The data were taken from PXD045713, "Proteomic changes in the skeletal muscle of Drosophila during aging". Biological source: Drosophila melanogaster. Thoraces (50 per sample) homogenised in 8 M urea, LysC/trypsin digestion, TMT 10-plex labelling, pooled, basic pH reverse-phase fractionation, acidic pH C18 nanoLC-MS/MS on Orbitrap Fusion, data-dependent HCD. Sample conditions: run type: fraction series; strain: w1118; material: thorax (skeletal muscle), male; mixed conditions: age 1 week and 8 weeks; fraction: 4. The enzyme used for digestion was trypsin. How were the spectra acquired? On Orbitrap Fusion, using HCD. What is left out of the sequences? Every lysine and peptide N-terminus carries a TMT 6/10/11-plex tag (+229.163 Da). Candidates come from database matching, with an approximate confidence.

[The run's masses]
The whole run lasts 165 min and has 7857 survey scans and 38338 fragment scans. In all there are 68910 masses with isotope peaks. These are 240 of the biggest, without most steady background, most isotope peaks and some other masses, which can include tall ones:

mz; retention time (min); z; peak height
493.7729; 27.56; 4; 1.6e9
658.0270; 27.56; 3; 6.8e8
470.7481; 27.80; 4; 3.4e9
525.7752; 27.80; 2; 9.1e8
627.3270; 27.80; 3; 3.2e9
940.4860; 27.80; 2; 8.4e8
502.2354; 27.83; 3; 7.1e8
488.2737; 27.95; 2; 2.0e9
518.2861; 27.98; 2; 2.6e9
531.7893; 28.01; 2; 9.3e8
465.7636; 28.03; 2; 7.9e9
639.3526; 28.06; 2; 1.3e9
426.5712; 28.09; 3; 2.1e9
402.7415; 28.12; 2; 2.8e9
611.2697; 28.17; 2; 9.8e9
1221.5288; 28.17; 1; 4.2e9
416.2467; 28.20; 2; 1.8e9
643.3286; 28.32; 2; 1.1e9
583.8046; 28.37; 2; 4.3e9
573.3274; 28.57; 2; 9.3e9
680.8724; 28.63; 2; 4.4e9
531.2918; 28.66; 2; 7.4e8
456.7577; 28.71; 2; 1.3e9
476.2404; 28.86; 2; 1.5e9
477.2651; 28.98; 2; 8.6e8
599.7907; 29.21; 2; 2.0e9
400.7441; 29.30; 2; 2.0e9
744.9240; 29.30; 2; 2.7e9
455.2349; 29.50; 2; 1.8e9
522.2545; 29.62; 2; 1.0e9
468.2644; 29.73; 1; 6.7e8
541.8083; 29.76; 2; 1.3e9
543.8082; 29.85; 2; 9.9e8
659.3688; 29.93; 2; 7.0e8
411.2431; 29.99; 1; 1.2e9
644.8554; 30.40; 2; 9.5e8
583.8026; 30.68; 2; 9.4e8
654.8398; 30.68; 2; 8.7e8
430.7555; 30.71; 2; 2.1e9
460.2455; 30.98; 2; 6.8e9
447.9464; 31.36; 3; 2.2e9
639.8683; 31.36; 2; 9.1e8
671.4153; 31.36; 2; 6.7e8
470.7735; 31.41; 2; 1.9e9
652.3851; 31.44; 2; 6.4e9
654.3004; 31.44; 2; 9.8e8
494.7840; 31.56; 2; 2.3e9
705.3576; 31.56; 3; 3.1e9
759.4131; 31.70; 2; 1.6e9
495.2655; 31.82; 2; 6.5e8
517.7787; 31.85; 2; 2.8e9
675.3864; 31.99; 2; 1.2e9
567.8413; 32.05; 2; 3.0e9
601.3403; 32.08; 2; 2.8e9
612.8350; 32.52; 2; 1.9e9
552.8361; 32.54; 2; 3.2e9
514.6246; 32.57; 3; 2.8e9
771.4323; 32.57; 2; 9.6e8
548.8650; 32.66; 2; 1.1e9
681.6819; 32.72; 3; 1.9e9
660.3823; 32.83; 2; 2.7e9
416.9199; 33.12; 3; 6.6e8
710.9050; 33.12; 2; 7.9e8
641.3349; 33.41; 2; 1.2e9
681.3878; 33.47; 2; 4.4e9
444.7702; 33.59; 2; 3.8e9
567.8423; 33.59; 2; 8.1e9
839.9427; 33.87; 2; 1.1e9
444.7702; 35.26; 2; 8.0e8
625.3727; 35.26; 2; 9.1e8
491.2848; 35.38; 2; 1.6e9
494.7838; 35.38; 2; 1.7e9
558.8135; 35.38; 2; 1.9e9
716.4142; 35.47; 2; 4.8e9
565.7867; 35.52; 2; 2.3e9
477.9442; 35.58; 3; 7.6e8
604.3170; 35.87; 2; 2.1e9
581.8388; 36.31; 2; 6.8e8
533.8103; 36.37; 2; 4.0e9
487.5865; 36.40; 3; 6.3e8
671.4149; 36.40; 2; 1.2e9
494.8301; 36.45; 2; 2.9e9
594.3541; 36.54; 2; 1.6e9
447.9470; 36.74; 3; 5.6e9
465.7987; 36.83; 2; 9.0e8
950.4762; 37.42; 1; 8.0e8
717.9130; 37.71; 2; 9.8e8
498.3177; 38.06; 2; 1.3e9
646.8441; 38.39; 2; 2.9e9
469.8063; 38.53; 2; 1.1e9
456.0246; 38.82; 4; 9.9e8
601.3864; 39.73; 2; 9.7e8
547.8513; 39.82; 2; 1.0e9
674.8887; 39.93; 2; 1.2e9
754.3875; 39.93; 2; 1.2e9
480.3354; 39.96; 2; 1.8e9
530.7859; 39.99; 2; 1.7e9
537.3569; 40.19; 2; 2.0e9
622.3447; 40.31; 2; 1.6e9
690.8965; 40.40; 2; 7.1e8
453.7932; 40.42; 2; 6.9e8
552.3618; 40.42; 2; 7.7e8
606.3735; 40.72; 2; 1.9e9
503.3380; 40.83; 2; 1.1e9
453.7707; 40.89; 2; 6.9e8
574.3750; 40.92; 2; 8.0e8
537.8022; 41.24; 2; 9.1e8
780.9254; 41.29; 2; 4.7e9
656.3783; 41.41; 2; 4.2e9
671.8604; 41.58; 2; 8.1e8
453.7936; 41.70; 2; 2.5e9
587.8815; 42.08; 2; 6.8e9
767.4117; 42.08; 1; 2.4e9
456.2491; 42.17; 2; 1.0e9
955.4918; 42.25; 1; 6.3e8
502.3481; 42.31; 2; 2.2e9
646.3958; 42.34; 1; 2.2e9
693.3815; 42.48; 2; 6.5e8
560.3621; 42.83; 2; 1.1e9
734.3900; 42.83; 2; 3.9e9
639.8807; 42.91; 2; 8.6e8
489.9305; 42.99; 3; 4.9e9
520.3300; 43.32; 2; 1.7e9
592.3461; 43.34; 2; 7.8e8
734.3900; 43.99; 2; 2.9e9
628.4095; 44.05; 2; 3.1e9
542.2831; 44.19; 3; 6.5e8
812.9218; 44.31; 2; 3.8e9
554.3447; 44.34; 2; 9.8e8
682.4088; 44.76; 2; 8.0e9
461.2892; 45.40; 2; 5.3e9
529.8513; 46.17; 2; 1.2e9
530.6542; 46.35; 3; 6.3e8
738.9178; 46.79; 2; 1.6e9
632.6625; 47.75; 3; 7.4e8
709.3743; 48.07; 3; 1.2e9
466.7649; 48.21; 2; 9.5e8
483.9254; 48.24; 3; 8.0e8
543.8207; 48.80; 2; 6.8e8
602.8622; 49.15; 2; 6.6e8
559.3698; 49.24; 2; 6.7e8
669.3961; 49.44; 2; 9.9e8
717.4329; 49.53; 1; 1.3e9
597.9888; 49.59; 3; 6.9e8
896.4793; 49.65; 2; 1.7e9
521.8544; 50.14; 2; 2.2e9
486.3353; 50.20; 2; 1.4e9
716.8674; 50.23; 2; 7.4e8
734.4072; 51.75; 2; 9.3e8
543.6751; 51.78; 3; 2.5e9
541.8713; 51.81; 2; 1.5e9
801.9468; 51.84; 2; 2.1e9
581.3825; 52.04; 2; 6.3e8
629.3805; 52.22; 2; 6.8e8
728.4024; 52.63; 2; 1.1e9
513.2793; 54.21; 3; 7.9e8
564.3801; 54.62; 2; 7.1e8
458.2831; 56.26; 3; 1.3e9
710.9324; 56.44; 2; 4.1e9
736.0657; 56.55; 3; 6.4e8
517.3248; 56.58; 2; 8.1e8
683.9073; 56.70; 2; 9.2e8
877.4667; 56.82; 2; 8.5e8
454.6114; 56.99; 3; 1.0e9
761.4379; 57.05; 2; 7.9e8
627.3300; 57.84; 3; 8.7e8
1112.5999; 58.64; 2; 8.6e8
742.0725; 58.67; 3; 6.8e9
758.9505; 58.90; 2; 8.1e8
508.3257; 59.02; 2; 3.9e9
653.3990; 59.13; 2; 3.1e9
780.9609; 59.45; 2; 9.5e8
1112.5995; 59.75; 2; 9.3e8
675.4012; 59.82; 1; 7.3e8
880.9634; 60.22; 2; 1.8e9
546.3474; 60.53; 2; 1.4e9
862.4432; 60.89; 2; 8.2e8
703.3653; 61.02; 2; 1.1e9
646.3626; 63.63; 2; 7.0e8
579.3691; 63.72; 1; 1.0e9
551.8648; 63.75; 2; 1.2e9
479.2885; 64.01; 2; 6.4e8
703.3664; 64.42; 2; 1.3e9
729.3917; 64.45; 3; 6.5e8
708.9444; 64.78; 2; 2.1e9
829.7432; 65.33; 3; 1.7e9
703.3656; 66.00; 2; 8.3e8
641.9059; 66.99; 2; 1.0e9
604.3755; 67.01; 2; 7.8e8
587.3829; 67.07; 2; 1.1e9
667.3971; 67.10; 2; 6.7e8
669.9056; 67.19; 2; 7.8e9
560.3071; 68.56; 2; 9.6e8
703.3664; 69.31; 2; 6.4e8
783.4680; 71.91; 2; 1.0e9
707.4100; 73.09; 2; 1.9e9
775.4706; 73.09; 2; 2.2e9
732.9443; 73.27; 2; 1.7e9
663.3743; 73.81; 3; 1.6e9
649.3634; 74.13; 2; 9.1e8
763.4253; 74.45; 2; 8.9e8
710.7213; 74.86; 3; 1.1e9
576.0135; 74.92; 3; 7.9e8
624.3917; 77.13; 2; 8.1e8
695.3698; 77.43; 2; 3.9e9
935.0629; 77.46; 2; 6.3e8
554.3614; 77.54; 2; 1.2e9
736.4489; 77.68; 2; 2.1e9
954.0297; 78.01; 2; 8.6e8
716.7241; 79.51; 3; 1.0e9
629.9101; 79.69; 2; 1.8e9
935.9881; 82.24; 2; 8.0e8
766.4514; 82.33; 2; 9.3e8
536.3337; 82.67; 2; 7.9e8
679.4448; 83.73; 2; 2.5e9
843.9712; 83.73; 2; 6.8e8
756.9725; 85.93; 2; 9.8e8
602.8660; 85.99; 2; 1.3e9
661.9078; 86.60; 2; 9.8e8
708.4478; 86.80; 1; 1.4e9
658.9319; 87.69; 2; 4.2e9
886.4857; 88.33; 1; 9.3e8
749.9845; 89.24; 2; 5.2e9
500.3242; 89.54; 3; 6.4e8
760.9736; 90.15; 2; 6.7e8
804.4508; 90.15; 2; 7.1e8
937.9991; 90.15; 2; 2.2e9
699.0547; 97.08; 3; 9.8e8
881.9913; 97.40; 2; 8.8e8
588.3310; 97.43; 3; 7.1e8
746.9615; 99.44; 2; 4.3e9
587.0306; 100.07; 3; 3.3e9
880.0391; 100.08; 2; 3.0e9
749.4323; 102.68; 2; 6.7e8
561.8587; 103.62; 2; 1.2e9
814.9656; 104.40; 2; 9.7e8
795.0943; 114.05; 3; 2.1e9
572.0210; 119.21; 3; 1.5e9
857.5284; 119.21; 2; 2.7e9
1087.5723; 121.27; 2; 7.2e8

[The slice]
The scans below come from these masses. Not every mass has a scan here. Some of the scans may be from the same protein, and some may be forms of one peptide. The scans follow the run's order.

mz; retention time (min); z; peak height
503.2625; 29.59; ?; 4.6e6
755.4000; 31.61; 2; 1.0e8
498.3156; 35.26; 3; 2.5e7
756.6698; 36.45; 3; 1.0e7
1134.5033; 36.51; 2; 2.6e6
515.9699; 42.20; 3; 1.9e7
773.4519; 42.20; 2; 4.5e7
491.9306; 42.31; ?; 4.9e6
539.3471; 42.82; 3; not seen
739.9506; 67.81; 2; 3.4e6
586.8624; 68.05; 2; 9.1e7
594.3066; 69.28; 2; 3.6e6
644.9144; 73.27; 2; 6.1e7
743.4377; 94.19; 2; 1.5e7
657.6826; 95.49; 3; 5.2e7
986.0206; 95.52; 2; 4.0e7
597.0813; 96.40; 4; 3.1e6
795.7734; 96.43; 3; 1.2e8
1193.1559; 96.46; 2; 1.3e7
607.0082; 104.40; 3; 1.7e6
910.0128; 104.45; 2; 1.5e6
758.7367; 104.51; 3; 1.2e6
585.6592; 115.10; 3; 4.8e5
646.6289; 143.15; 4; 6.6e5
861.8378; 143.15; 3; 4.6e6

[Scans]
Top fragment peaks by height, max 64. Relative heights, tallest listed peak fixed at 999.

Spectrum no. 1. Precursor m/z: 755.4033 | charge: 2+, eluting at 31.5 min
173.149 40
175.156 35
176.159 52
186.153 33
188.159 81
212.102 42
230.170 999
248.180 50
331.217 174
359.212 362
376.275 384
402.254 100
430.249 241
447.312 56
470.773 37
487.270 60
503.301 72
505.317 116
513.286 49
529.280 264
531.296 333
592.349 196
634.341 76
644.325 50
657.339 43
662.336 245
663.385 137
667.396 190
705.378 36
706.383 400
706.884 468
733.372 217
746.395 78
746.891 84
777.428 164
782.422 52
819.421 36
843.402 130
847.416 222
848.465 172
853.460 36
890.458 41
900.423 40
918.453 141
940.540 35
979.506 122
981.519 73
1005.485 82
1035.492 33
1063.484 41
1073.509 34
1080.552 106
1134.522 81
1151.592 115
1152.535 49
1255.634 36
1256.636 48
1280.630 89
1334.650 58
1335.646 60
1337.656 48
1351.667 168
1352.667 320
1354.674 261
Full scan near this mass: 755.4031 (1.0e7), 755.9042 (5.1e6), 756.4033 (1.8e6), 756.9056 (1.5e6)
Interpreted peaks: {"y1 +K": 376.275, "y2 +E": 505.317, "y3 +S": 592.349, "y4 +A": 663.385, "y5 +N": 777.428, "y6 +A": 848.465, "y7 +M": 979.506, "y8 +T": 1080.552, "y9 +A": 1151.592, "b1 +E": 359.212, "b2 +A": 430.249, "b3 +T": 531.296, "b4 +M": 662.336, "b5 +A": 733.372, "b6 +N": 847.416, "b7 +A": 918.453, "b8 +S": 1005.485, "b9 +E": 1134.522, "b3-H2O": 513.286, "b4-H2O": 644.325, "a1": 331.217, "a2": 402.254, "a3": 503.301, "a4": 634.341, "a5": 705.378, "a6": 819.421, "a7": 890.458, "precursor-H2O(2+)": 746.395, "precursor-NH3(2+)": 746.891, "cleaved tag": 230.170}
Sequences that fit:
#1 EATMANASEK (0.99)
Source protein: MIP06744p (raptor-RA, C3KKC3)

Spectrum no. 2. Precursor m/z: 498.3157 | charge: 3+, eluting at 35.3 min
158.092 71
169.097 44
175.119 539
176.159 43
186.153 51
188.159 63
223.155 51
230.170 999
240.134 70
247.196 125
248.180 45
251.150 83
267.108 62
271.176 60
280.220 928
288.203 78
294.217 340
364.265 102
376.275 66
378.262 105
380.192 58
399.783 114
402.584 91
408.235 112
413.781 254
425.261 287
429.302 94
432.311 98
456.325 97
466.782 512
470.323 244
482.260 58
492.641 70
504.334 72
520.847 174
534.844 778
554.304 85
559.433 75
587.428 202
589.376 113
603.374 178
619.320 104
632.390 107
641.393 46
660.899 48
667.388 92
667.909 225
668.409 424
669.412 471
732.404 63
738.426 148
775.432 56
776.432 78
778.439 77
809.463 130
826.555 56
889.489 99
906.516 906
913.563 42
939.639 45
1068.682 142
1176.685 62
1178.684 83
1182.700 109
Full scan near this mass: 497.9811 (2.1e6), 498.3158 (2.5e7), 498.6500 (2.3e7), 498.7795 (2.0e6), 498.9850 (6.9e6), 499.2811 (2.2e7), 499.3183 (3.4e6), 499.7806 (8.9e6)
Interpreted peaks: {"y1 +R": 175.119, "y2 +L": 288.203, "y3 +H": 425.261, "y4 +E": 554.304, "y5 +L": 667.388, "y6 +A": 738.426, "y7 +A": 809.463, "y8 +P": 906.516, "b1 +K": 587.428, "b1(2+)": 294.217, "b3(2+) +PA": 378.262, "b4 +A": 826.555, "b4(2+)": 413.781, "b5 +L": 939.639, "b5(2+)": 470.323, "b6 +E": 1068.682, "b6(2+)": 534.844, "b7(2+) +H": 603.374, "y1-NH3": 158.092, "y2-NH3": 271.176, "y3-NH3": 408.235, "y8-NH3": 889.489, "a1": 559.433, "precursor-NH3(3+)": 492.641, "internal-PA": 169.097, "internal-HL-CO": 223.155, "internal-PAA": 240.134, "internal-HL": 251.150, "internal-EH": 267.108, "internal-LEH": 380.192, "internal-PAALE": 482.260, "internal-PAALEH": 619.320, "cleaved tag": 230.170}
Sequences that fit:
#1 KPAALEHLR (0.99)
Source protein: LD30995p (Dmel\CG10098, Q9VI64)

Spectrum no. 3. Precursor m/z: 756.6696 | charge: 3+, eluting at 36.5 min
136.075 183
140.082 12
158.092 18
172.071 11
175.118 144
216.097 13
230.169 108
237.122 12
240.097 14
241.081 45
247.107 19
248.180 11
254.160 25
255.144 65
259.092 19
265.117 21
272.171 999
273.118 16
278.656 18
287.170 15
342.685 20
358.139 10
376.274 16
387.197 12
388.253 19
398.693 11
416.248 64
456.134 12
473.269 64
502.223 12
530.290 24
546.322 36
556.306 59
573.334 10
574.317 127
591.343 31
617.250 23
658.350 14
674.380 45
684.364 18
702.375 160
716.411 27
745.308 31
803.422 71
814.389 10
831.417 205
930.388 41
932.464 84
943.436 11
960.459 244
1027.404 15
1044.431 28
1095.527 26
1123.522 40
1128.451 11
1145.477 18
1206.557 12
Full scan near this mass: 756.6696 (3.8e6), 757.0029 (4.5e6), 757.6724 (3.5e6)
Interpreted peaks: {"y1 +R": 175.118, "y2 +P": 272.171, "y3 +D": 387.197, "y4 +D": 502.223, "y5 +D": 617.250, "y6 +Q": 745.308, "y8 +GQ": 930.388, "y9 +N": 1044.431, "y10 +T": 1145.477, "b1 +W": 416.248, "b2 +G": 473.269, "b3 +T": 574.317, "b4 +Q": 702.375, "b5 +E": 831.417, "b6 +E": 960.459, "b7 +Y": 1123.522, "y1-NH3": 158.092, "y2-H2O": 254.160, "y2-NH3": 255.144, "y9-NH3": 1027.404, "y10-NH3": 1128.451, "b3-H2O": 556.306, "b4-H2O": 684.364, "b5-NH3": 814.389, "b6-NH3": 943.436, "b8-H2O": 1206.557, "a1": 388.253, "a3": 546.322, "a4": 674.380, "a5": 803.422, "a6": 932.464, "a7": 1095.527, "internal-NG": 172.071, "internal-TN": 216.097, "internal-YT-CO": 237.122, "internal-EE-H2O": 241.081, "internal-YT-H2O": 247.107, "internal-EE": 259.092, "internal-YT": 265.117, "internal-TNG": 273.118, "immonium Y": 136.075, "cleaved tag": 230.169}
Sequences that fit:
#1 WGTQEEYTNGQQDDDPR (0.99)
Source protein: Fasciclin-2 (Fas2, P34082)

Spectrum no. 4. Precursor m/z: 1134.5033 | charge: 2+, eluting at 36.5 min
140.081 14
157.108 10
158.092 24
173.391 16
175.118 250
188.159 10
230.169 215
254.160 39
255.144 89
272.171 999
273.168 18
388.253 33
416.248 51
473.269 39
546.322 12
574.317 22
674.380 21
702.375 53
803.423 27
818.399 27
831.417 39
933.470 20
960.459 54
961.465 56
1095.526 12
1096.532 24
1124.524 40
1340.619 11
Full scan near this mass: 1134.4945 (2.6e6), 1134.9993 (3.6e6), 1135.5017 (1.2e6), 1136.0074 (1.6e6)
The same neutral mass as scan 3, at another charge and at about the same time. Recurring here: that scan's b1, b2, b3, b4, b5, b6, y1 and y2.
Interpreted peaks: {"y1 +R": 175.118, "y2 +P": 272.171, "b1 +W": 416.248, "b2 +G": 473.269, "b3 +T": 574.317, "b4 +Q": 702.375, "b5 +E": 831.417, "b6 +E": 960.459, "y1-H2O": 157.108, "y1-NH3": 158.092, "y2-H2O": 254.160, "y2-NH3": 255.144, "a1": 388.253, "a3": 546.322, "a4": 674.380, "a5": 803.423, "cleaved tag": 230.169, "b6+i": 961.465}
Sequences that fit:
#1 WGTQEEYTNGQQDDDPR (0.99)
Source protein: Fasciclin-2 (Fas2, P34082)

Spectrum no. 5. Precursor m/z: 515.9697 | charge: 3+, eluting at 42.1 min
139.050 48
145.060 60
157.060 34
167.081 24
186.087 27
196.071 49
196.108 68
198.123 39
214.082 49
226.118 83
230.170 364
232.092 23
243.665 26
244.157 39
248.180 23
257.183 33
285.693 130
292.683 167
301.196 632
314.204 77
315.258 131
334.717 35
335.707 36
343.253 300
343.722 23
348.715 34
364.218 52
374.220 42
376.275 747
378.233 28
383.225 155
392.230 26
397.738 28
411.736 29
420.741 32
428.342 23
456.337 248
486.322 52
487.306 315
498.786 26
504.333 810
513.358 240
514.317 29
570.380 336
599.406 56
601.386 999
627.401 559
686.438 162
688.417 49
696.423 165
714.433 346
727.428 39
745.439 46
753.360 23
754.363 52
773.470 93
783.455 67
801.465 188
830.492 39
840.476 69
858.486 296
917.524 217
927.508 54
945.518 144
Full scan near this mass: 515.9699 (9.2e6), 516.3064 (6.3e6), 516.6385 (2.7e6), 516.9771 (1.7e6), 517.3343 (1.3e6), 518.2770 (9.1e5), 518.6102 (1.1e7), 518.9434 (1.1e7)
Interpreted peaks: {"y1 +K": 376.275, "y2 +Q": 504.333, "y3 +P": 601.386, "y3(2+)": 301.196, "y4 +S": 688.417, "y5 +G": 745.439, "b1 +I": 343.253, "b2 +L": 456.337, "b3 +G": 513.358, "b4 +G": 570.380, "b5 +G": 627.401, "b6 +S": 714.433, "b7 +S": 801.465, "b8 +G": 858.486, "b9 +S": 945.518, "y2-H2O": 486.322, "y2-NH3": 487.306, "y2-NH3(2+)": 244.157, "y3-NH3(2+)": 292.683, "y4-H2O(2+)": 335.707, "y5-H2O": 727.428, "y5-H2O(2+)": 364.218, "b6-H2O": 696.423, "b7-H2O": 783.455, "b8-H2O": 840.476, "b9-H2O": 927.508, "a1": 315.258, "a2": 428.342, "a5": 599.406, "a6": 686.438, "a7": 773.470, "a8": 830.492, "a9": 917.524, "internal-GS": 145.060, "internal-PQ-CO": 198.123, "internal-GSS-H2O": 214.082, "internal-PQ": 226.118, "internal-GSS": 232.092, "cleaved tag": 230.170}
Sequences that fit:
#1 ILGGGSSGSPQK (0.99)
Source protein: Very-long-chain (3R)-3-hydroxyacyl-CoA dehydratase (Hacd1, Q9VKD2)

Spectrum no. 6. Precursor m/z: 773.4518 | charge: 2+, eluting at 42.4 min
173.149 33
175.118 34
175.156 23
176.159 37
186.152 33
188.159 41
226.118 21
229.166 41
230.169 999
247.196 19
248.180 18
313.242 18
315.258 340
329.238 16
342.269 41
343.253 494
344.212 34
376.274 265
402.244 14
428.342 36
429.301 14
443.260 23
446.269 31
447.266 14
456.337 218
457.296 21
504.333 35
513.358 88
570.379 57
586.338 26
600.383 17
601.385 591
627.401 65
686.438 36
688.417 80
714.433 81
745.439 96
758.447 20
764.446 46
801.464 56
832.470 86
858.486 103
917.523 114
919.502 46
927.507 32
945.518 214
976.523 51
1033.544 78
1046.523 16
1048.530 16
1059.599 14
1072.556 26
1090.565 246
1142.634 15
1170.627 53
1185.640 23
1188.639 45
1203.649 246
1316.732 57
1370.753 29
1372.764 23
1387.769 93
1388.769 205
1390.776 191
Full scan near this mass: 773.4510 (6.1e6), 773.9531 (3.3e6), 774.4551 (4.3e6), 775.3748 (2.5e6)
Same neutral mass as scan 5, at another charge and at about the same time. Shared peaks include that scan's b7, b8, b9, y1, y2, y3, y4 and y5.
Interpreted peaks: {"y1 +K": 376.274, "y2 +Q": 504.333, "y3 +P": 601.385, "y4 +S": 688.417, "y5 +G": 745.439, "y6 +S": 832.470, "y7 +S": 919.502, "y8 +G": 976.523, "y9 +G": 1033.544, "y10 +G": 1090.565, "y11 +L": 1203.649, "b1 +I": 343.253, "b2 +L": 456.337, "b3 +G": 513.358, "b4 +G": 570.379, "b5 +G": 627.401, "b6 +S": 714.433, "b7 +S": 801.464, "b8 +G": 858.486, "b9 +S": 945.518, "b11 +PQ": 1170.627, "y10-H2O": 1072.556, "y11-H2O": 1185.640, "b9-H2O": 927.507, "a1": 315.258, "a2": 428.342, "a6": 686.438, "a9": 917.523, "a11": 1142.634, "precursor-H2O(2+)": 764.446, "internal-PQ": 226.118, "cleaved tag": 230.169}
Sequences that fit:
#1 ILGGGSSGSPQK (0.99)
Source protein: Very-long-chain (3R)-3-hydroxyacyl-CoA dehydratase (Hacd1, Q9VKD2)

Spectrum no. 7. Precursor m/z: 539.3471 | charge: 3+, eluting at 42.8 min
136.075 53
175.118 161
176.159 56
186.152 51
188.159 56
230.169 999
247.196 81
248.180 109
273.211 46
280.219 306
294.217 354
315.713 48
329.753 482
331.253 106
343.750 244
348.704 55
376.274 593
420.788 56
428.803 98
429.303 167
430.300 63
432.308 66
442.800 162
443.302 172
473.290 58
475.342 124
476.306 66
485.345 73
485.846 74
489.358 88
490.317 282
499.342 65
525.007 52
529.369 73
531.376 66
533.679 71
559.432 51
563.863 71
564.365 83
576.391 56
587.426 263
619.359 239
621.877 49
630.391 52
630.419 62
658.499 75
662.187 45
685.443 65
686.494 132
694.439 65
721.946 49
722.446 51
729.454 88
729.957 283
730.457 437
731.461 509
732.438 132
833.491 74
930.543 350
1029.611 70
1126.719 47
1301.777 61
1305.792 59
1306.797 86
Interpreted peaks: {"y1 +K": 376.274, "y2 +N": 490.317, "y3 +E": 619.359, "y4 +L": 732.438, "y5 +T": 833.491, "y6 +P": 930.543, "y7 +V": 1029.611, "b1 +K": 587.426, "b1(2+)": 294.217, "b2 +V": 686.494, "b2(2+)": 343.750, "b4(2+) +PT": 442.800, "b5(2+) +L": 499.342, "b6 +E": 1126.719, "b6(2+)": 563.863, "y2-NH3": 473.290, "a1": 559.432, "a2": 658.499, "cleaved tag": 230.169, "b4(2+)+i": 443.302, "b6(2+)+i": 564.365}
Sequences that fit:
#1 KVPTLENK (0.99)
Source protein: GM08242p (Hydr1, Q95S61)

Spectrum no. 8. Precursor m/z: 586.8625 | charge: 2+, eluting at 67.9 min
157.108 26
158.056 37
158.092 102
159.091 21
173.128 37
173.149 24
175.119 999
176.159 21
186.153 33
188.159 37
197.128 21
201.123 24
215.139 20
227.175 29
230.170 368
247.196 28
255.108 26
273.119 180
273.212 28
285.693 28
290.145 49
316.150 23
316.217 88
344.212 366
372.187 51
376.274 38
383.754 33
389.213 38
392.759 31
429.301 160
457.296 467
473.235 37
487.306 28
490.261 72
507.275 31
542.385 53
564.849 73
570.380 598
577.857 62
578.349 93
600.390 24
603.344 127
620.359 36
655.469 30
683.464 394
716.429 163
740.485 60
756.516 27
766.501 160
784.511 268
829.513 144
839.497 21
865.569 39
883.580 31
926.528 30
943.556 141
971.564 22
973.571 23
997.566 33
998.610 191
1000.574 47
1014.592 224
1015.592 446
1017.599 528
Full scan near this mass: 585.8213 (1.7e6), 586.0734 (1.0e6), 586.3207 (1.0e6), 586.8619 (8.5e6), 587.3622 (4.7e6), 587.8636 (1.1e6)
Interpreted peaks: {"y1 +R": 175.119, "y2 +D": 290.145, "y3 +V": 389.213, "y4 +T": 490.261, "y5 +L": 603.344, "y6 +L": 716.429, "y7 +L": 829.513, "b1 +N": 344.212, "b2 +L": 457.296, "b3 +L": 570.380, "b4 +L": 683.464, "b5 +T": 784.511, "b6 +V": 883.580, "b7 +D": 998.610, "y1-H2O": 157.108, "y1-NH3": 158.092, "y2-NH3": 273.119, "y3-NH3": 372.187, "y4-NH3": 473.235, "b5-H2O": 766.501, "b6-H2O": 865.569, "a1": 316.217, "a2": 429.301, "a3": 542.385, "a4": 655.469, "a5": 756.516, "precursor-H2O(2+)": 577.857, "precursor-NH3(2+)": 578.349, "internal-TV-CO": 173.128, "internal-LT-H2O": 197.128, "internal-TV": 201.123, "internal-LT": 215.139, "internal-LL": 227.175, "internal-TVD": 316.150, "cleaved tag": 230.170}
Sequences that fit:
#1 NLLLTVDR (0.99)
Source protein: Dipeptidyl peptidase 3 (DppIII, Q9VHR8)

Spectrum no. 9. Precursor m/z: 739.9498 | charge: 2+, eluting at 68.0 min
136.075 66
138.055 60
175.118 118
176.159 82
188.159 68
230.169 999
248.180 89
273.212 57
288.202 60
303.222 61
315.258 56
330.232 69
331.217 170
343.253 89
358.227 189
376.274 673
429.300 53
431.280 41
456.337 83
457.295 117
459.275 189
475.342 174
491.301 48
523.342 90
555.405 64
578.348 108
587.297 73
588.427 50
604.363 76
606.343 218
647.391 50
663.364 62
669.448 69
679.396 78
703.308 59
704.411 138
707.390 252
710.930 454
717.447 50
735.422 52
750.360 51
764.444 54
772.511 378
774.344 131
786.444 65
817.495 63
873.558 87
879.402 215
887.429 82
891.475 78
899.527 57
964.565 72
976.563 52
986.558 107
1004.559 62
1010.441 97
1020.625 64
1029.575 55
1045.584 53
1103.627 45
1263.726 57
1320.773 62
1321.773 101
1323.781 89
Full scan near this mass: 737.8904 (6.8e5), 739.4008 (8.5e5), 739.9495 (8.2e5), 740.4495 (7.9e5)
Interpreted peaks: {"y1 +K": 376.274, "y2 +V": 475.342, "y3 +I": 588.427, "y5 +PS": 772.511, "y6 +T": 873.558, "y7 +F": 1020.625, "b1 +T": 331.217, "b2 +Q": 459.275, "b3 +F": 606.343, "b4 +T": 707.390, "b6 +PS": 891.475, "b7 +I": 1004.559, "b8 +V": 1103.627, "a1": 303.222, "a2": 431.280, "a3": 578.348, "a4": 679.396, "a7": 976.563, "cleaved tag": 230.169}
Sequences that fit:
#1 TQFTPSIVK (0.99)
Source protein: MIP06744p (raptor-RA, C3KKC3)

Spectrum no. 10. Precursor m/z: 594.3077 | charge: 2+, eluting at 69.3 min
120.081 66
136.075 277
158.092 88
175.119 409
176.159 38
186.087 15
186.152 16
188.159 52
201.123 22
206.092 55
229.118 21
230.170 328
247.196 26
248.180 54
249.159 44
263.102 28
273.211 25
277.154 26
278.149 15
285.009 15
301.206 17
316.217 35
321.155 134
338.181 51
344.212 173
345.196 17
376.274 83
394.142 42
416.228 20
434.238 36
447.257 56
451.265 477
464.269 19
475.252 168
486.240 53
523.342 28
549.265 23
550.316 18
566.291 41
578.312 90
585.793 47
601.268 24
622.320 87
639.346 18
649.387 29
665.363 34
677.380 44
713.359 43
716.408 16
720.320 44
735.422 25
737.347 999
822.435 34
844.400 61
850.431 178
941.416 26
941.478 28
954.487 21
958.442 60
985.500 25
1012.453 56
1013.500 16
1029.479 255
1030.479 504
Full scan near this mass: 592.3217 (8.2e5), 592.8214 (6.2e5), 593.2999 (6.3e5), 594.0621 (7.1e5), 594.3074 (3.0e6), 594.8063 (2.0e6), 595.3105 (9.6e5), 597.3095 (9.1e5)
Interpreted peaks: {"y1 +R": 175.119, "y2 +Y": 338.181, "y3 +L": 451.265, "y4 +D": 566.291, "y5 +F": 713.359, "y6 +M": 844.400, "b1 +N": 344.212, "b2 +M": 475.252, "b3 +F": 622.320, "b4 +D": 737.347, "b5 +L": 850.431, "b6 +Y": 1013.500, "y1-NH3": 158.092, "y2-NH3": 321.155, "y3-NH3": 434.238, "y4-NH3": 549.265, "b4-NH3": 720.320, "a1": 316.217, "a2": 447.257, "a5": 822.435, "a6": 985.500, "precursor-NH3(2+)": 585.793, "internal-DL-CO": 201.123, "internal-DL": 229.118, "internal-LY-CO": 249.159, "internal-FD": 263.102, "internal-LY": 277.154, "internal-MFD": 394.142, "immonium F": 120.081, "immonium Y": 136.075, "cleaved tag": 230.170}
Sequences that fit:
#1 NMFDLYR (0.99)
Source protein: IP04230p (Dmel\CG12868, Q4V4P1)

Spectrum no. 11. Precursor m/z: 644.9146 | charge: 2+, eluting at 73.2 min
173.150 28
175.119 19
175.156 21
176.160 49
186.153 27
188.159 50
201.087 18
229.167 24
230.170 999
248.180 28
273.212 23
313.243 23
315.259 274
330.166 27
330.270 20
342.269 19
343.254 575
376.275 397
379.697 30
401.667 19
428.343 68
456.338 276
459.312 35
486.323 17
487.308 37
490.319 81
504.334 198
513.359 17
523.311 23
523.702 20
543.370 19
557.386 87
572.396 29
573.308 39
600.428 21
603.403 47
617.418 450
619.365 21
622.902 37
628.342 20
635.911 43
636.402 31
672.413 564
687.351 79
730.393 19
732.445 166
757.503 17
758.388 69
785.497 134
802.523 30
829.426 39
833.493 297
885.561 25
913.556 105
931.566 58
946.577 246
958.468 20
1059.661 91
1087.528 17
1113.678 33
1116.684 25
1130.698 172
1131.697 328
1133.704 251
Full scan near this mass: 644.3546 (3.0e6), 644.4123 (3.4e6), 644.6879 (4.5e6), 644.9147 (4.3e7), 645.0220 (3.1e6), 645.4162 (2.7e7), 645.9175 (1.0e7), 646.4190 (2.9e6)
Interpreted peaks: {"y1 +K": 376.275, "y2 +Q": 504.334, "y3 +L": 617.418, "y4 +D": 732.445, "y5 +T": 833.493, "y6 +I": 946.577, "b1 +L": 343.254, "b2 +I": 456.338, "b3 +T": 557.386, "b4 +D": 672.413, "b5 +L": 785.497, "b6 +Q": 913.556, "y2-H2O": 486.323, "y2-NH3": 487.308, "a1": 315.259, "a2": 428.343, "a5": 757.503, "a6": 885.561, "precursor-H2O(2+)": 635.911, "precursor-NH3(2+)": 636.402, "internal-ITD": 330.166, "cleaved tag": 230.170}
Sequences that fit:
#1 LITDLQK (0.99)
Source protein: Cullin-associated NEDD8-dissociated protein 1 (Cand1, Q9VKY2)
Likely also present: DLDNAAEAGLELNK/3 at m/z 644.35, with y2 490.319, b3 573.308, y3 603.403, b4 687.351, b5 758.388, b6 829.426, b7 958.468

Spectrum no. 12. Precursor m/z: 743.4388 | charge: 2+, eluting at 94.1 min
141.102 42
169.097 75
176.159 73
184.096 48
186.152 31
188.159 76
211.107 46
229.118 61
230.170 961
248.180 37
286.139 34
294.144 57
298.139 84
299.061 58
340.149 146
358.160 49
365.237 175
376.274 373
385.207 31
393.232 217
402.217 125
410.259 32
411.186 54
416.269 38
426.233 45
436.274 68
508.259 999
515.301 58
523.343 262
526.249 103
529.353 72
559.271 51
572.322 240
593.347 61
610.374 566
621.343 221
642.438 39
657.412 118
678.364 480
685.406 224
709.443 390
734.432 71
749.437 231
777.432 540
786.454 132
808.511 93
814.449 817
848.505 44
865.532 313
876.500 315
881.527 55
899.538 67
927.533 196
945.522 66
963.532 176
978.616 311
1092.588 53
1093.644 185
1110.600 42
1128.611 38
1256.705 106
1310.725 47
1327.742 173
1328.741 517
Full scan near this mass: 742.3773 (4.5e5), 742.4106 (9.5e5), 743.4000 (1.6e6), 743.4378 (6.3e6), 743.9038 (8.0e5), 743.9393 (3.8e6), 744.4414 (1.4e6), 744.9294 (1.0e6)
Interpreted peaks: {"y1 +K": 376.274, "y2 +F": 523.343, "y3 +S": 610.374, "y4 +V": 709.443, "y5 +V": 808.511, "y6 +G": 865.532, "y7 +L": 978.616, "y8 +D": 1093.644, "b1 +Y": 393.232, "b2 +D": 508.259, "b3 +L": 621.343, "b4 +G": 678.364, "b5 +V": 777.432, "b6 +V": 876.500, "b7 +S": 963.532, "b8 +F": 1110.600, "y6-NH3": 848.505, "b7-H2O": 945.522, "b8-H2O": 1092.588, "a1": 365.237, "a3": 593.347, "a5": 749.437, "precursor-H2O(2+)": 734.432, "internal-DL": 229.118, "internal-DLG": 286.139, "internal-DLGV": 385.207, "cleaved tag": 230.170}
Sequences that fit:
#1 YDLGVVSFK (0.99)
Source protein: Cathepsin propeptide inhibitor domain-containing protein (Dmel\CG6357, A1Z9I0)

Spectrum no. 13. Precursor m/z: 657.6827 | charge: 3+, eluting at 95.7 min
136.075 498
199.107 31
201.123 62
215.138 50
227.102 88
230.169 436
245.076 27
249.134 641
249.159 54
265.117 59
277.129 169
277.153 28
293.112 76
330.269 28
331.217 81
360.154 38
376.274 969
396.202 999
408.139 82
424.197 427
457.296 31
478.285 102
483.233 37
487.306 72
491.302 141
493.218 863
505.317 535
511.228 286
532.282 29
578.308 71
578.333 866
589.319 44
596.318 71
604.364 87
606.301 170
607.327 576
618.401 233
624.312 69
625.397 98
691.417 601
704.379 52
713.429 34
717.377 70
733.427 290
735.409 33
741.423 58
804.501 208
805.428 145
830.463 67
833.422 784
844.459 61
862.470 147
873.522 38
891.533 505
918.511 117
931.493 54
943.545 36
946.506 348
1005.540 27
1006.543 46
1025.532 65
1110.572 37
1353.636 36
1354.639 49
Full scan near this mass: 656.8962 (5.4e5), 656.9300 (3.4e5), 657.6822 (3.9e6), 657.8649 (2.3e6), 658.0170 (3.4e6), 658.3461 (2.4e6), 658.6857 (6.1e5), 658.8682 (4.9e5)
Interpreted peaks: {"y1 +K": 376.274, "y2 +E": 505.317, "y3 +L": 618.401, "y4 +D": 733.427, "y5 +E": 862.470, "y6 +Y": 1025.532, "b1 +T": 331.217, "b2 +F": 478.285, "b3 +E": 607.327, "b4 +P": 704.379, "b5 +E": 833.422, "b6 +L": 946.506, "b9 +YED": 1353.636, "y2-H2O": 487.306, "y5-H2O": 844.459, "b3-H2O": 589.319, "a5": 805.428, "a6": 918.511, "internal-YED": 408.139, "immonium Y": 136.075, "cleaved tag": 230.169, "b9+i": 1354.639}
Sequences that fit:
#1 TFEPELYEDLEK (0.99)
Source protein: Sideroflexin-2 (Sfxn2, Q9VVW3)

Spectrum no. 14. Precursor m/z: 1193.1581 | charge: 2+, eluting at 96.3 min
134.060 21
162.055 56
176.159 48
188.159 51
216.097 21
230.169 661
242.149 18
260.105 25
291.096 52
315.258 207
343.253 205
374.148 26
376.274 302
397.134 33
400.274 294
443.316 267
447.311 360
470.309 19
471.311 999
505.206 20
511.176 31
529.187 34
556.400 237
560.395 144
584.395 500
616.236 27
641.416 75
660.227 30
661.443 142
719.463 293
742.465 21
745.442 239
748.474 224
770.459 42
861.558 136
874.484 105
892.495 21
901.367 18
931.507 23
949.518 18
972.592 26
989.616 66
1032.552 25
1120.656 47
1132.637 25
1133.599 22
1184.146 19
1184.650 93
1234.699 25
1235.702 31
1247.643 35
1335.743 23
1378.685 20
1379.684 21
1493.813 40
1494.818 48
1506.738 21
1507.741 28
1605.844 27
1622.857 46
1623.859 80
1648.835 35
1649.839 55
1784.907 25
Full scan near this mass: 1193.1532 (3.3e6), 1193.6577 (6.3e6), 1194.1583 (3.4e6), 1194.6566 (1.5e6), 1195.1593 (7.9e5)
Interpreted peaks: {"y1 +K": 376.274, "y2 +A": 447.311, "y3 +I": 560.395, "y4 +T": 661.443, "y5 +S": 748.474, "y6 +L": 861.558, "y7 +Q": 989.616, "b1 +I": 343.253, "b2 +G": 400.274, "b3 +A": 471.311, "b4 +I": 584.395, "y7-NH3": 972.592, "b11-H2O": 1378.685, "b12-H2O": 1506.738, "a1": 315.258, "a3": 443.316, "a4": 556.400, "precursor-H2O(2+)": 1184.146, "precursor-NH3(2+)": 1184.650, "internal-TN": 216.097, "internal-QL": 242.149, "cleaved tag": 230.169, "b11-H2O+i": 1379.684, "b12-H2O+i": 1507.741}
Sequences that fit:
#1 IGAIYEGTTNM(ox)QLSTIAK (0.99)
Source protein: Short/branched chain specific acyl-CoA dehydrogenase, mitochondrial (CG3902, Q95U46)

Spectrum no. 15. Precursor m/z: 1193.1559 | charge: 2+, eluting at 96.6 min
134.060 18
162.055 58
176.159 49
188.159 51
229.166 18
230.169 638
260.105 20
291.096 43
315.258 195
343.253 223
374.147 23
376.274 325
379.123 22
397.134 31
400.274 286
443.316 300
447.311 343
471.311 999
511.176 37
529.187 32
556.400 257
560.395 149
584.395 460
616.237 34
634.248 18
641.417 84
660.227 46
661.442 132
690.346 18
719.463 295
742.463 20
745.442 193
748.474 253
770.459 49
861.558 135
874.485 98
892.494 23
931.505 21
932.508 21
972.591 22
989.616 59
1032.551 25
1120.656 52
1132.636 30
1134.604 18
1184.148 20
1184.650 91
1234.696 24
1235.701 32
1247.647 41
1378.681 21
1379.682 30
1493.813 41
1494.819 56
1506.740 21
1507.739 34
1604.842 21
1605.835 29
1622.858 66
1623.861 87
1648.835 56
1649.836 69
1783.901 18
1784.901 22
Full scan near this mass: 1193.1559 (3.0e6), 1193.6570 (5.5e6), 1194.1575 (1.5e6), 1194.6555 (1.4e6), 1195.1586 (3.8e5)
Same precursor as scan 14 and at about the same time. Recurring here: that scan's b4, y1, y2, y3, y4, y5, y6 and y7.
Interpreted peaks: {"y1 +K": 376.274, "y2 +A": 447.311, "y3 +I": 560.395, "y4 +T": 661.442, "y5 +S": 748.474, "y6 +L": 861.558, "y7 +Q": 989.616, "b1 +I": 343.253, "b2 +G": 400.274, "b3 +A": 471.311, "b4 +I": 584.395, "y7-NH3": 972.591, "y14-H2O": 1783.901, "y14-NH3": 1784.901, "b11-H2O": 1378.681, "b12-H2O": 1506.740, "a1": 315.258, "a3": 443.316, "a4": 556.400, "precursor-H2O(2+)": 1184.148, "precursor-NH3(2+)": 1184.650, "cleaved tag": 230.169, "b11-H2O+i": 1379.682, "b12-H2O+i": 1507.739}
Sequences that fit:
#1 IGAIYEGTTNM(ox)QLSTIAK (0.99)
Source protein: Short/branched chain specific acyl-CoA dehydrogenase, mitochondrial (CG3902, Q95U46)

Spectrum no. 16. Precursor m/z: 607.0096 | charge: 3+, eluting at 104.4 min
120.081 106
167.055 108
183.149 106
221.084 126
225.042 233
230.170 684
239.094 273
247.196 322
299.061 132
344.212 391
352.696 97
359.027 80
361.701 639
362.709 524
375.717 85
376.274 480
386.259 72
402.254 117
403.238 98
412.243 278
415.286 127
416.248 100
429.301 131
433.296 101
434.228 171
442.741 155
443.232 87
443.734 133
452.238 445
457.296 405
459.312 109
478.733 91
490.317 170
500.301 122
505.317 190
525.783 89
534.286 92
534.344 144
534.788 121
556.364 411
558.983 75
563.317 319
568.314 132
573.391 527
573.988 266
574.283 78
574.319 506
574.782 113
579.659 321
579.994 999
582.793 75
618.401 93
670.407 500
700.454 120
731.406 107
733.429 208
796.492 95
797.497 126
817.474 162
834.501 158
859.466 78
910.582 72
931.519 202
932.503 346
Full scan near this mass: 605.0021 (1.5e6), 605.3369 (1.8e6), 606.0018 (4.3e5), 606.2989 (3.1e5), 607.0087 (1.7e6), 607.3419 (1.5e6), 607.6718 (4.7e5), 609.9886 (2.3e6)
Interpreted peaks: {"y1 +K": 376.274, "y2 +E": 505.317, "y3 +L": 618.401, "y4 +D": 733.429, "b1 +W": 416.248, "b2 +F": 563.317, "b4 +PA": 731.406, "b5 +Q": 859.466, "immonium F": 120.081, "cleaved tag": 230.170}
Sequences that fit:
#1 WFPAQNIDLEK (0.90)
Source protein: Protein GDAP2 homolog (Gdap2, Q7JUR6)

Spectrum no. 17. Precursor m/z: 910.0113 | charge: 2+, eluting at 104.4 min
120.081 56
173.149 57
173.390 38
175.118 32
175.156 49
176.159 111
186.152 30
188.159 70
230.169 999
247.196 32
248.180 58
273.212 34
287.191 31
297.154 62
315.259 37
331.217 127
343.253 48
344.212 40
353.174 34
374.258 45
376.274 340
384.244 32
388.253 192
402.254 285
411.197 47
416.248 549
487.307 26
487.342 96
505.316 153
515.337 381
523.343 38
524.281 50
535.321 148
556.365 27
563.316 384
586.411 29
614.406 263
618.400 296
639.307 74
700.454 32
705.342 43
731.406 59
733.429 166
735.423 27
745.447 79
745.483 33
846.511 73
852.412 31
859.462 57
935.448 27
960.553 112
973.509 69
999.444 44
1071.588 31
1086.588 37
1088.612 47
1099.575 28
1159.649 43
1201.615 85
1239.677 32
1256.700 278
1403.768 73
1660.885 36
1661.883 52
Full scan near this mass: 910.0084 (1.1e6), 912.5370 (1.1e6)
The same neutral mass as scan 16, at another charge and at about the same time. Shared peaks include scan 16's b1, b2, b4, b5, y1, y2, y3 and y4.
Interpreted peaks: {"y1 +K": 376.274, "y2 +E": 505.316, "y3 +L": 618.400, "y4 +D": 733.429, "y5 +I": 846.511, "y6 +N": 960.553, "y7 +Q": 1088.612, "y8 +A": 1159.649, "y9 +P": 1256.700, "y10 +F": 1403.768, "b1 +W": 416.248, "b2 +F": 563.316, "b4 +PA": 731.406, "b5 +Q": 859.462, "b6 +N": 973.509, "b7 +I": 1086.588, "b8 +D": 1201.615, "y2-H2O": 487.307, "y7-NH3": 1071.588, "y9-NH3": 1239.677, "a1": 388.253, "a2": 535.321, "internal-PAQ": 297.154, "internal-PAQN": 411.197, "internal-PAQNI": 524.281, "internal-PAQNID": 639.307, "immonium F": 120.081, "cleaved tag": 230.169}
Sequences that fit:
#1 WFPAQNIDLEK (0.99)
Source protein: Protein GDAP2 homolog (Gdap2, Q7JUR6)

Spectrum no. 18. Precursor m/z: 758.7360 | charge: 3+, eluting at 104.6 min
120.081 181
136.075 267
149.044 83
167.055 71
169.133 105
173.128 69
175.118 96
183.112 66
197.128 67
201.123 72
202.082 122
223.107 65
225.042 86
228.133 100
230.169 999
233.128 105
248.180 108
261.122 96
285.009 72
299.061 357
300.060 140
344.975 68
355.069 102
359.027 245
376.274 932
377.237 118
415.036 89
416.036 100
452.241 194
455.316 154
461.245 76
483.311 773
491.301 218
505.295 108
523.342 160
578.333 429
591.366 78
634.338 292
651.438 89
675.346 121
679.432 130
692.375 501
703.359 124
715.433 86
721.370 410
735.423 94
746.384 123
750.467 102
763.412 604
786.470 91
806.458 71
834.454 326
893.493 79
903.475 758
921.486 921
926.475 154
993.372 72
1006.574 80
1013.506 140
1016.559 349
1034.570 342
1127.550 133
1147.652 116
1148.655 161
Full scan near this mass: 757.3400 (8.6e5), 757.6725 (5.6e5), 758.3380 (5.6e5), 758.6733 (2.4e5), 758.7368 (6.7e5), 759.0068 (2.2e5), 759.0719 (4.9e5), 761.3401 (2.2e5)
Interpreted peaks: {"y1 +K": 376.274, "y2 +D": 491.301, "y3 +S": 578.333, "y4 +N": 692.375, "y5 +A": 763.412, "y6 +Y": 926.475, "y7 +S": 1013.506, "y8 +N": 1127.550, "b1 +F": 377.237, "b2 +Q": 505.295, "b3 +E": 634.338, "b4 +S": 721.370, "b5 +L": 834.454, "b6 +S": 921.486, "b7 +I": 1034.570, "b8 +I": 1147.652, "y4-NH3": 675.346, "y5-NH3": 746.384, "b4-H2O": 703.359, "b6-H2O": 903.475, "b7-H2O": 1016.559, "a5": 806.458, "a6": 893.493, "a7": 1006.574, "internal-SL-CO": 173.128, "internal-SL-H2O": 183.112, "internal-SL": 201.123, "internal-NS": 202.082, "internal-IN": 228.133, "immonium F": 120.081, "immonium Y": 136.075, "cleaved tag": 230.169, "b8+i": 1148.655}
Sequences that fit:
#1 FQESLSIINSYANSDK (0.99)
Source protein: Zizimin, isoform K (Ziz, M9PCG3)

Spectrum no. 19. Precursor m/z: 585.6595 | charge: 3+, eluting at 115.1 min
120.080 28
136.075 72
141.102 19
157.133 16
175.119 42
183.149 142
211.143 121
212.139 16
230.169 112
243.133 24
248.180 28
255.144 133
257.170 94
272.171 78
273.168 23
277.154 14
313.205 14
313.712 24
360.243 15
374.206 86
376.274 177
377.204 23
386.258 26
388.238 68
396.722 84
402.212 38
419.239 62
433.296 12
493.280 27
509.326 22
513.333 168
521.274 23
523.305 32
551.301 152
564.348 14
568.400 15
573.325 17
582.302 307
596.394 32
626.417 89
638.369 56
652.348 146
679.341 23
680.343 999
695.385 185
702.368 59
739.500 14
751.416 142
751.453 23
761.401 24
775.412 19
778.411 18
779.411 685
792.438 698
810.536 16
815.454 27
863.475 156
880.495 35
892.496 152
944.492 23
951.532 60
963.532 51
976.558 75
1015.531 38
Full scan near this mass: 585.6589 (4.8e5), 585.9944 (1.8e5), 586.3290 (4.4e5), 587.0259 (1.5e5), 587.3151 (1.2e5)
Interpreted peaks: {"y1 +R": 175.119, "y2 +P": 272.171, "y3 +F": 419.239, "y4 +Y": 582.302, "y5 +L": 695.385, "y6 +P": 792.438, "y6(2+)": 396.722, "y7 +A": 863.475, "y8 +L": 976.558, "b2 +GT": 388.238, "b3 +Y": 551.301, "b4 +E": 680.343, "b5 +V": 779.411, "b6 +L": 892.496, "b7 +A": 963.532, "y2-NH3": 255.144, "y3-NH3": 402.212, "y6-NH3": 775.412, "b5-H2O": 761.401, "a2": 360.243, "a3": 523.305, "a4": 652.348, "a5": 751.416, "internal-PL-CO": 183.149, "internal-PL": 211.143, "internal-LY": 277.154, "internal-PLY": 374.206, "internal-PLYF": 521.274, "immonium F": 120.080, "immonium Y": 136.075, "cleaved tag": 230.169}
Sequences that fit:
#1 GTYEVLAPLYFPR (0.99)
Source protein: Protein GDAP2 homolog (Gdap2, Q7JUR6)
Likely also present: M(ox)PVELEAILHK/3 at m/z 585.35, with y1 376.274, y2 513.333, b3 573.325, y3 626.417, b4 702.368, y4 739.500, y5 810.536, b5 815.454, b6 944.492, b7 1015.531

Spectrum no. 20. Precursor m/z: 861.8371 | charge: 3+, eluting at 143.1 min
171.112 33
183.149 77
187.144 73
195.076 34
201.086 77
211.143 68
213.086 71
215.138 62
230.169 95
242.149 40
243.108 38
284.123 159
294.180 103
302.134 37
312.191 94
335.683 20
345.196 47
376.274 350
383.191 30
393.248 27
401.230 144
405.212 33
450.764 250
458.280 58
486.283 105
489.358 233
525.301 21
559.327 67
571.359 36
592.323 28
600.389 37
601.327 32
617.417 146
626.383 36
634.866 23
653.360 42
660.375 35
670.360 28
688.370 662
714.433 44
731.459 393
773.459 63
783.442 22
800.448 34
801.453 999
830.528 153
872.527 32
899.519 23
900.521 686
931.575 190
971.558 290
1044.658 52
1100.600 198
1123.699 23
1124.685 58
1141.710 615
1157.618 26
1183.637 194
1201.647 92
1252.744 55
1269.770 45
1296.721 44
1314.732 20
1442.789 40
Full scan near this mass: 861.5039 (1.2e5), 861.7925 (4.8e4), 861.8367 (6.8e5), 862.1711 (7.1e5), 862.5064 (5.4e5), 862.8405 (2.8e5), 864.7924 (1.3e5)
Interpreted peaks: {"y1 +K": 376.274, "y2 +I": 489.358, "y3 +Q": 617.417, "y4 +N": 731.459, "y5 +V": 830.528, "y6 +T": 931.575, "y7 +L": 1044.658, "y8 +P": 1141.710, "y8(2+)": 571.359, "y9 +Q": 1269.770, "b1 +D": 345.196, "b2 +L": 458.280, "b3 +T": 559.327, "b4 +E": 688.370, "b5 +I": 801.453, "b6 +V": 900.521, "b7 +A": 971.558, "b8 +E": 1100.600, "b9 +T": 1201.647, "b10 +L": 1314.732, "b11 +Q": 1442.789, "y3-NH3": 600.389, "y4-NH3": 714.433, "y8-H2O": 1123.699, "y8-NH3": 1124.685, "y9-NH3": 1252.744, "y9-H2O(2+)": 626.383, "b4-H2O": 670.360, "b5-H2O": 783.442, "b9-H2O": 1183.637, "b10-H2O": 1296.721, "a4": 660.375, "a5": 773.459, "a6": 872.527, "internal-VA": 171.112, "internal-PL-CO": 183.149, "internal-LT-CO": 187.144, "internal-AE": 201.086, "internal-PL": 211.143, "internal-LT": 215.138, "internal-LQ": 242.149, "internal-NQ": 243.108, "internal-AET-H2O": 284.123, "internal-PLT-H2O": 294.180, "internal-AET": 302.134, "internal-PLT": 312.191, "internal-PLTVN": 525.301, "internal-PLTVNQ": 653.360, "cleaved tag": 230.169}
Sequences that fit:
#1 DLTEIVAETLQPLTVNQIK (0.99)
Source protein: serine--tRNA ligase (SerRS, Q9VQL1)

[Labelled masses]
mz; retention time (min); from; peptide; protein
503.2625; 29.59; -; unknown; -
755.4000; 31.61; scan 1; EATMANASEK; raptor-RA
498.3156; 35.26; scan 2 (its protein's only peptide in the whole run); KPAALEHLR; LD30995p (Q9VI64) (rests on one peptide)
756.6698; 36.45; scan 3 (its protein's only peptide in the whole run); WGTQEEYTNGQQDDDPR; Fas2 (rests on one peptide)
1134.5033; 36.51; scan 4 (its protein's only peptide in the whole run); WGTQEEYTNGQQDDDPR; Fas2 (rests on one peptide)
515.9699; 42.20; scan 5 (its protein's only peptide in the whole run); ILGGGSSGSPQK; Hacd1 (rests on one peptide)
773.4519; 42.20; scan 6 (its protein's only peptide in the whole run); ILGGGSSGSPQK; Hacd1 (rests on one peptide)
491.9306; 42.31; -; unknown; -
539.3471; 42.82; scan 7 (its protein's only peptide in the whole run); KVPTLENK; Hydr1 (rests on one peptide)
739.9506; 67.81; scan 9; TQFTPSIVK; raptor-RA
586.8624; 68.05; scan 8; NLLLTVDR; DppIII
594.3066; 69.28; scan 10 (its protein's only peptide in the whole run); NMFDLYR; IP04230p (Q4V4P1) (rests on one peptide)
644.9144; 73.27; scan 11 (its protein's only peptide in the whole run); LITDLQK; Cand1 (rests on one peptide)
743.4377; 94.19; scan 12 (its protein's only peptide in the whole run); YDLGVVSFK; Cathepsin propeptide inhibitor domain-containing protein (A1Z9I0) (rests on one peptide)
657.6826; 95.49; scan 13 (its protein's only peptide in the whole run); TFEPELYEDLEK; Sfxn2 (rests on one peptide)
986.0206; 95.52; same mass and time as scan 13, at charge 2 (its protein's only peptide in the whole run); TFEPELYEDLEK; Sfxn2 (rests on one peptide)
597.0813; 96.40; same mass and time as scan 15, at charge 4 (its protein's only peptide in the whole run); IGAIYEGTTNM(ox)QLSTIAK; Short/branched chain specific acyl-CoA dehydrogenase, mitochondrial (Q95U46) (rests on one peptide)
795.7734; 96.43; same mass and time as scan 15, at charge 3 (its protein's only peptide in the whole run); IGAIYEGTTNM(ox)QLSTIAK; Short/branched chain specific acyl-CoA dehydrogenase, mitochondrial (Q95U46) (rests on one peptide)
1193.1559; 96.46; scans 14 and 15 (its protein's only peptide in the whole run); IGAIYEGTTNM(ox)QLSTIAK; Short/branched chain specific acyl-CoA dehydrogenase, mitochondrial (Q95U46) (rests on one peptide)
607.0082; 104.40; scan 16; WFPAQNIDLEK; Gdap2
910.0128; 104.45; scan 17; WFPAQNIDLEK; Gdap2
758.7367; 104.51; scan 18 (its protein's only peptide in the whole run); FQESLSIINSYANSDK; Ziz (rests on one peptide)
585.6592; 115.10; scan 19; GTYEVLAPLYFPR; Gdap2
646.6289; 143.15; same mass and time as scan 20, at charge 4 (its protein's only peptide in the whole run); DLTEIVAETLQPLTVNQIK; SerRS (rests on one peptide)
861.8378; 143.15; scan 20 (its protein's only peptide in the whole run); DLTEIVAETLQPLTVNQIK; SerRS (rests on one peptide)

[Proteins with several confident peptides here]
- Scans 1 and 9: 2 peptides of MIP06744p (raptor-RA, C3KKC3). These scans cover residues 998-1007 and 1222-1230 of its 1621 residues.
- Scans 16, 17 and 19: 2 peptides of Protein GDAP2 homolog (Gdap2, Q7JUR6). These scans cover residues 225-237 and 403-413 of its 540 residues.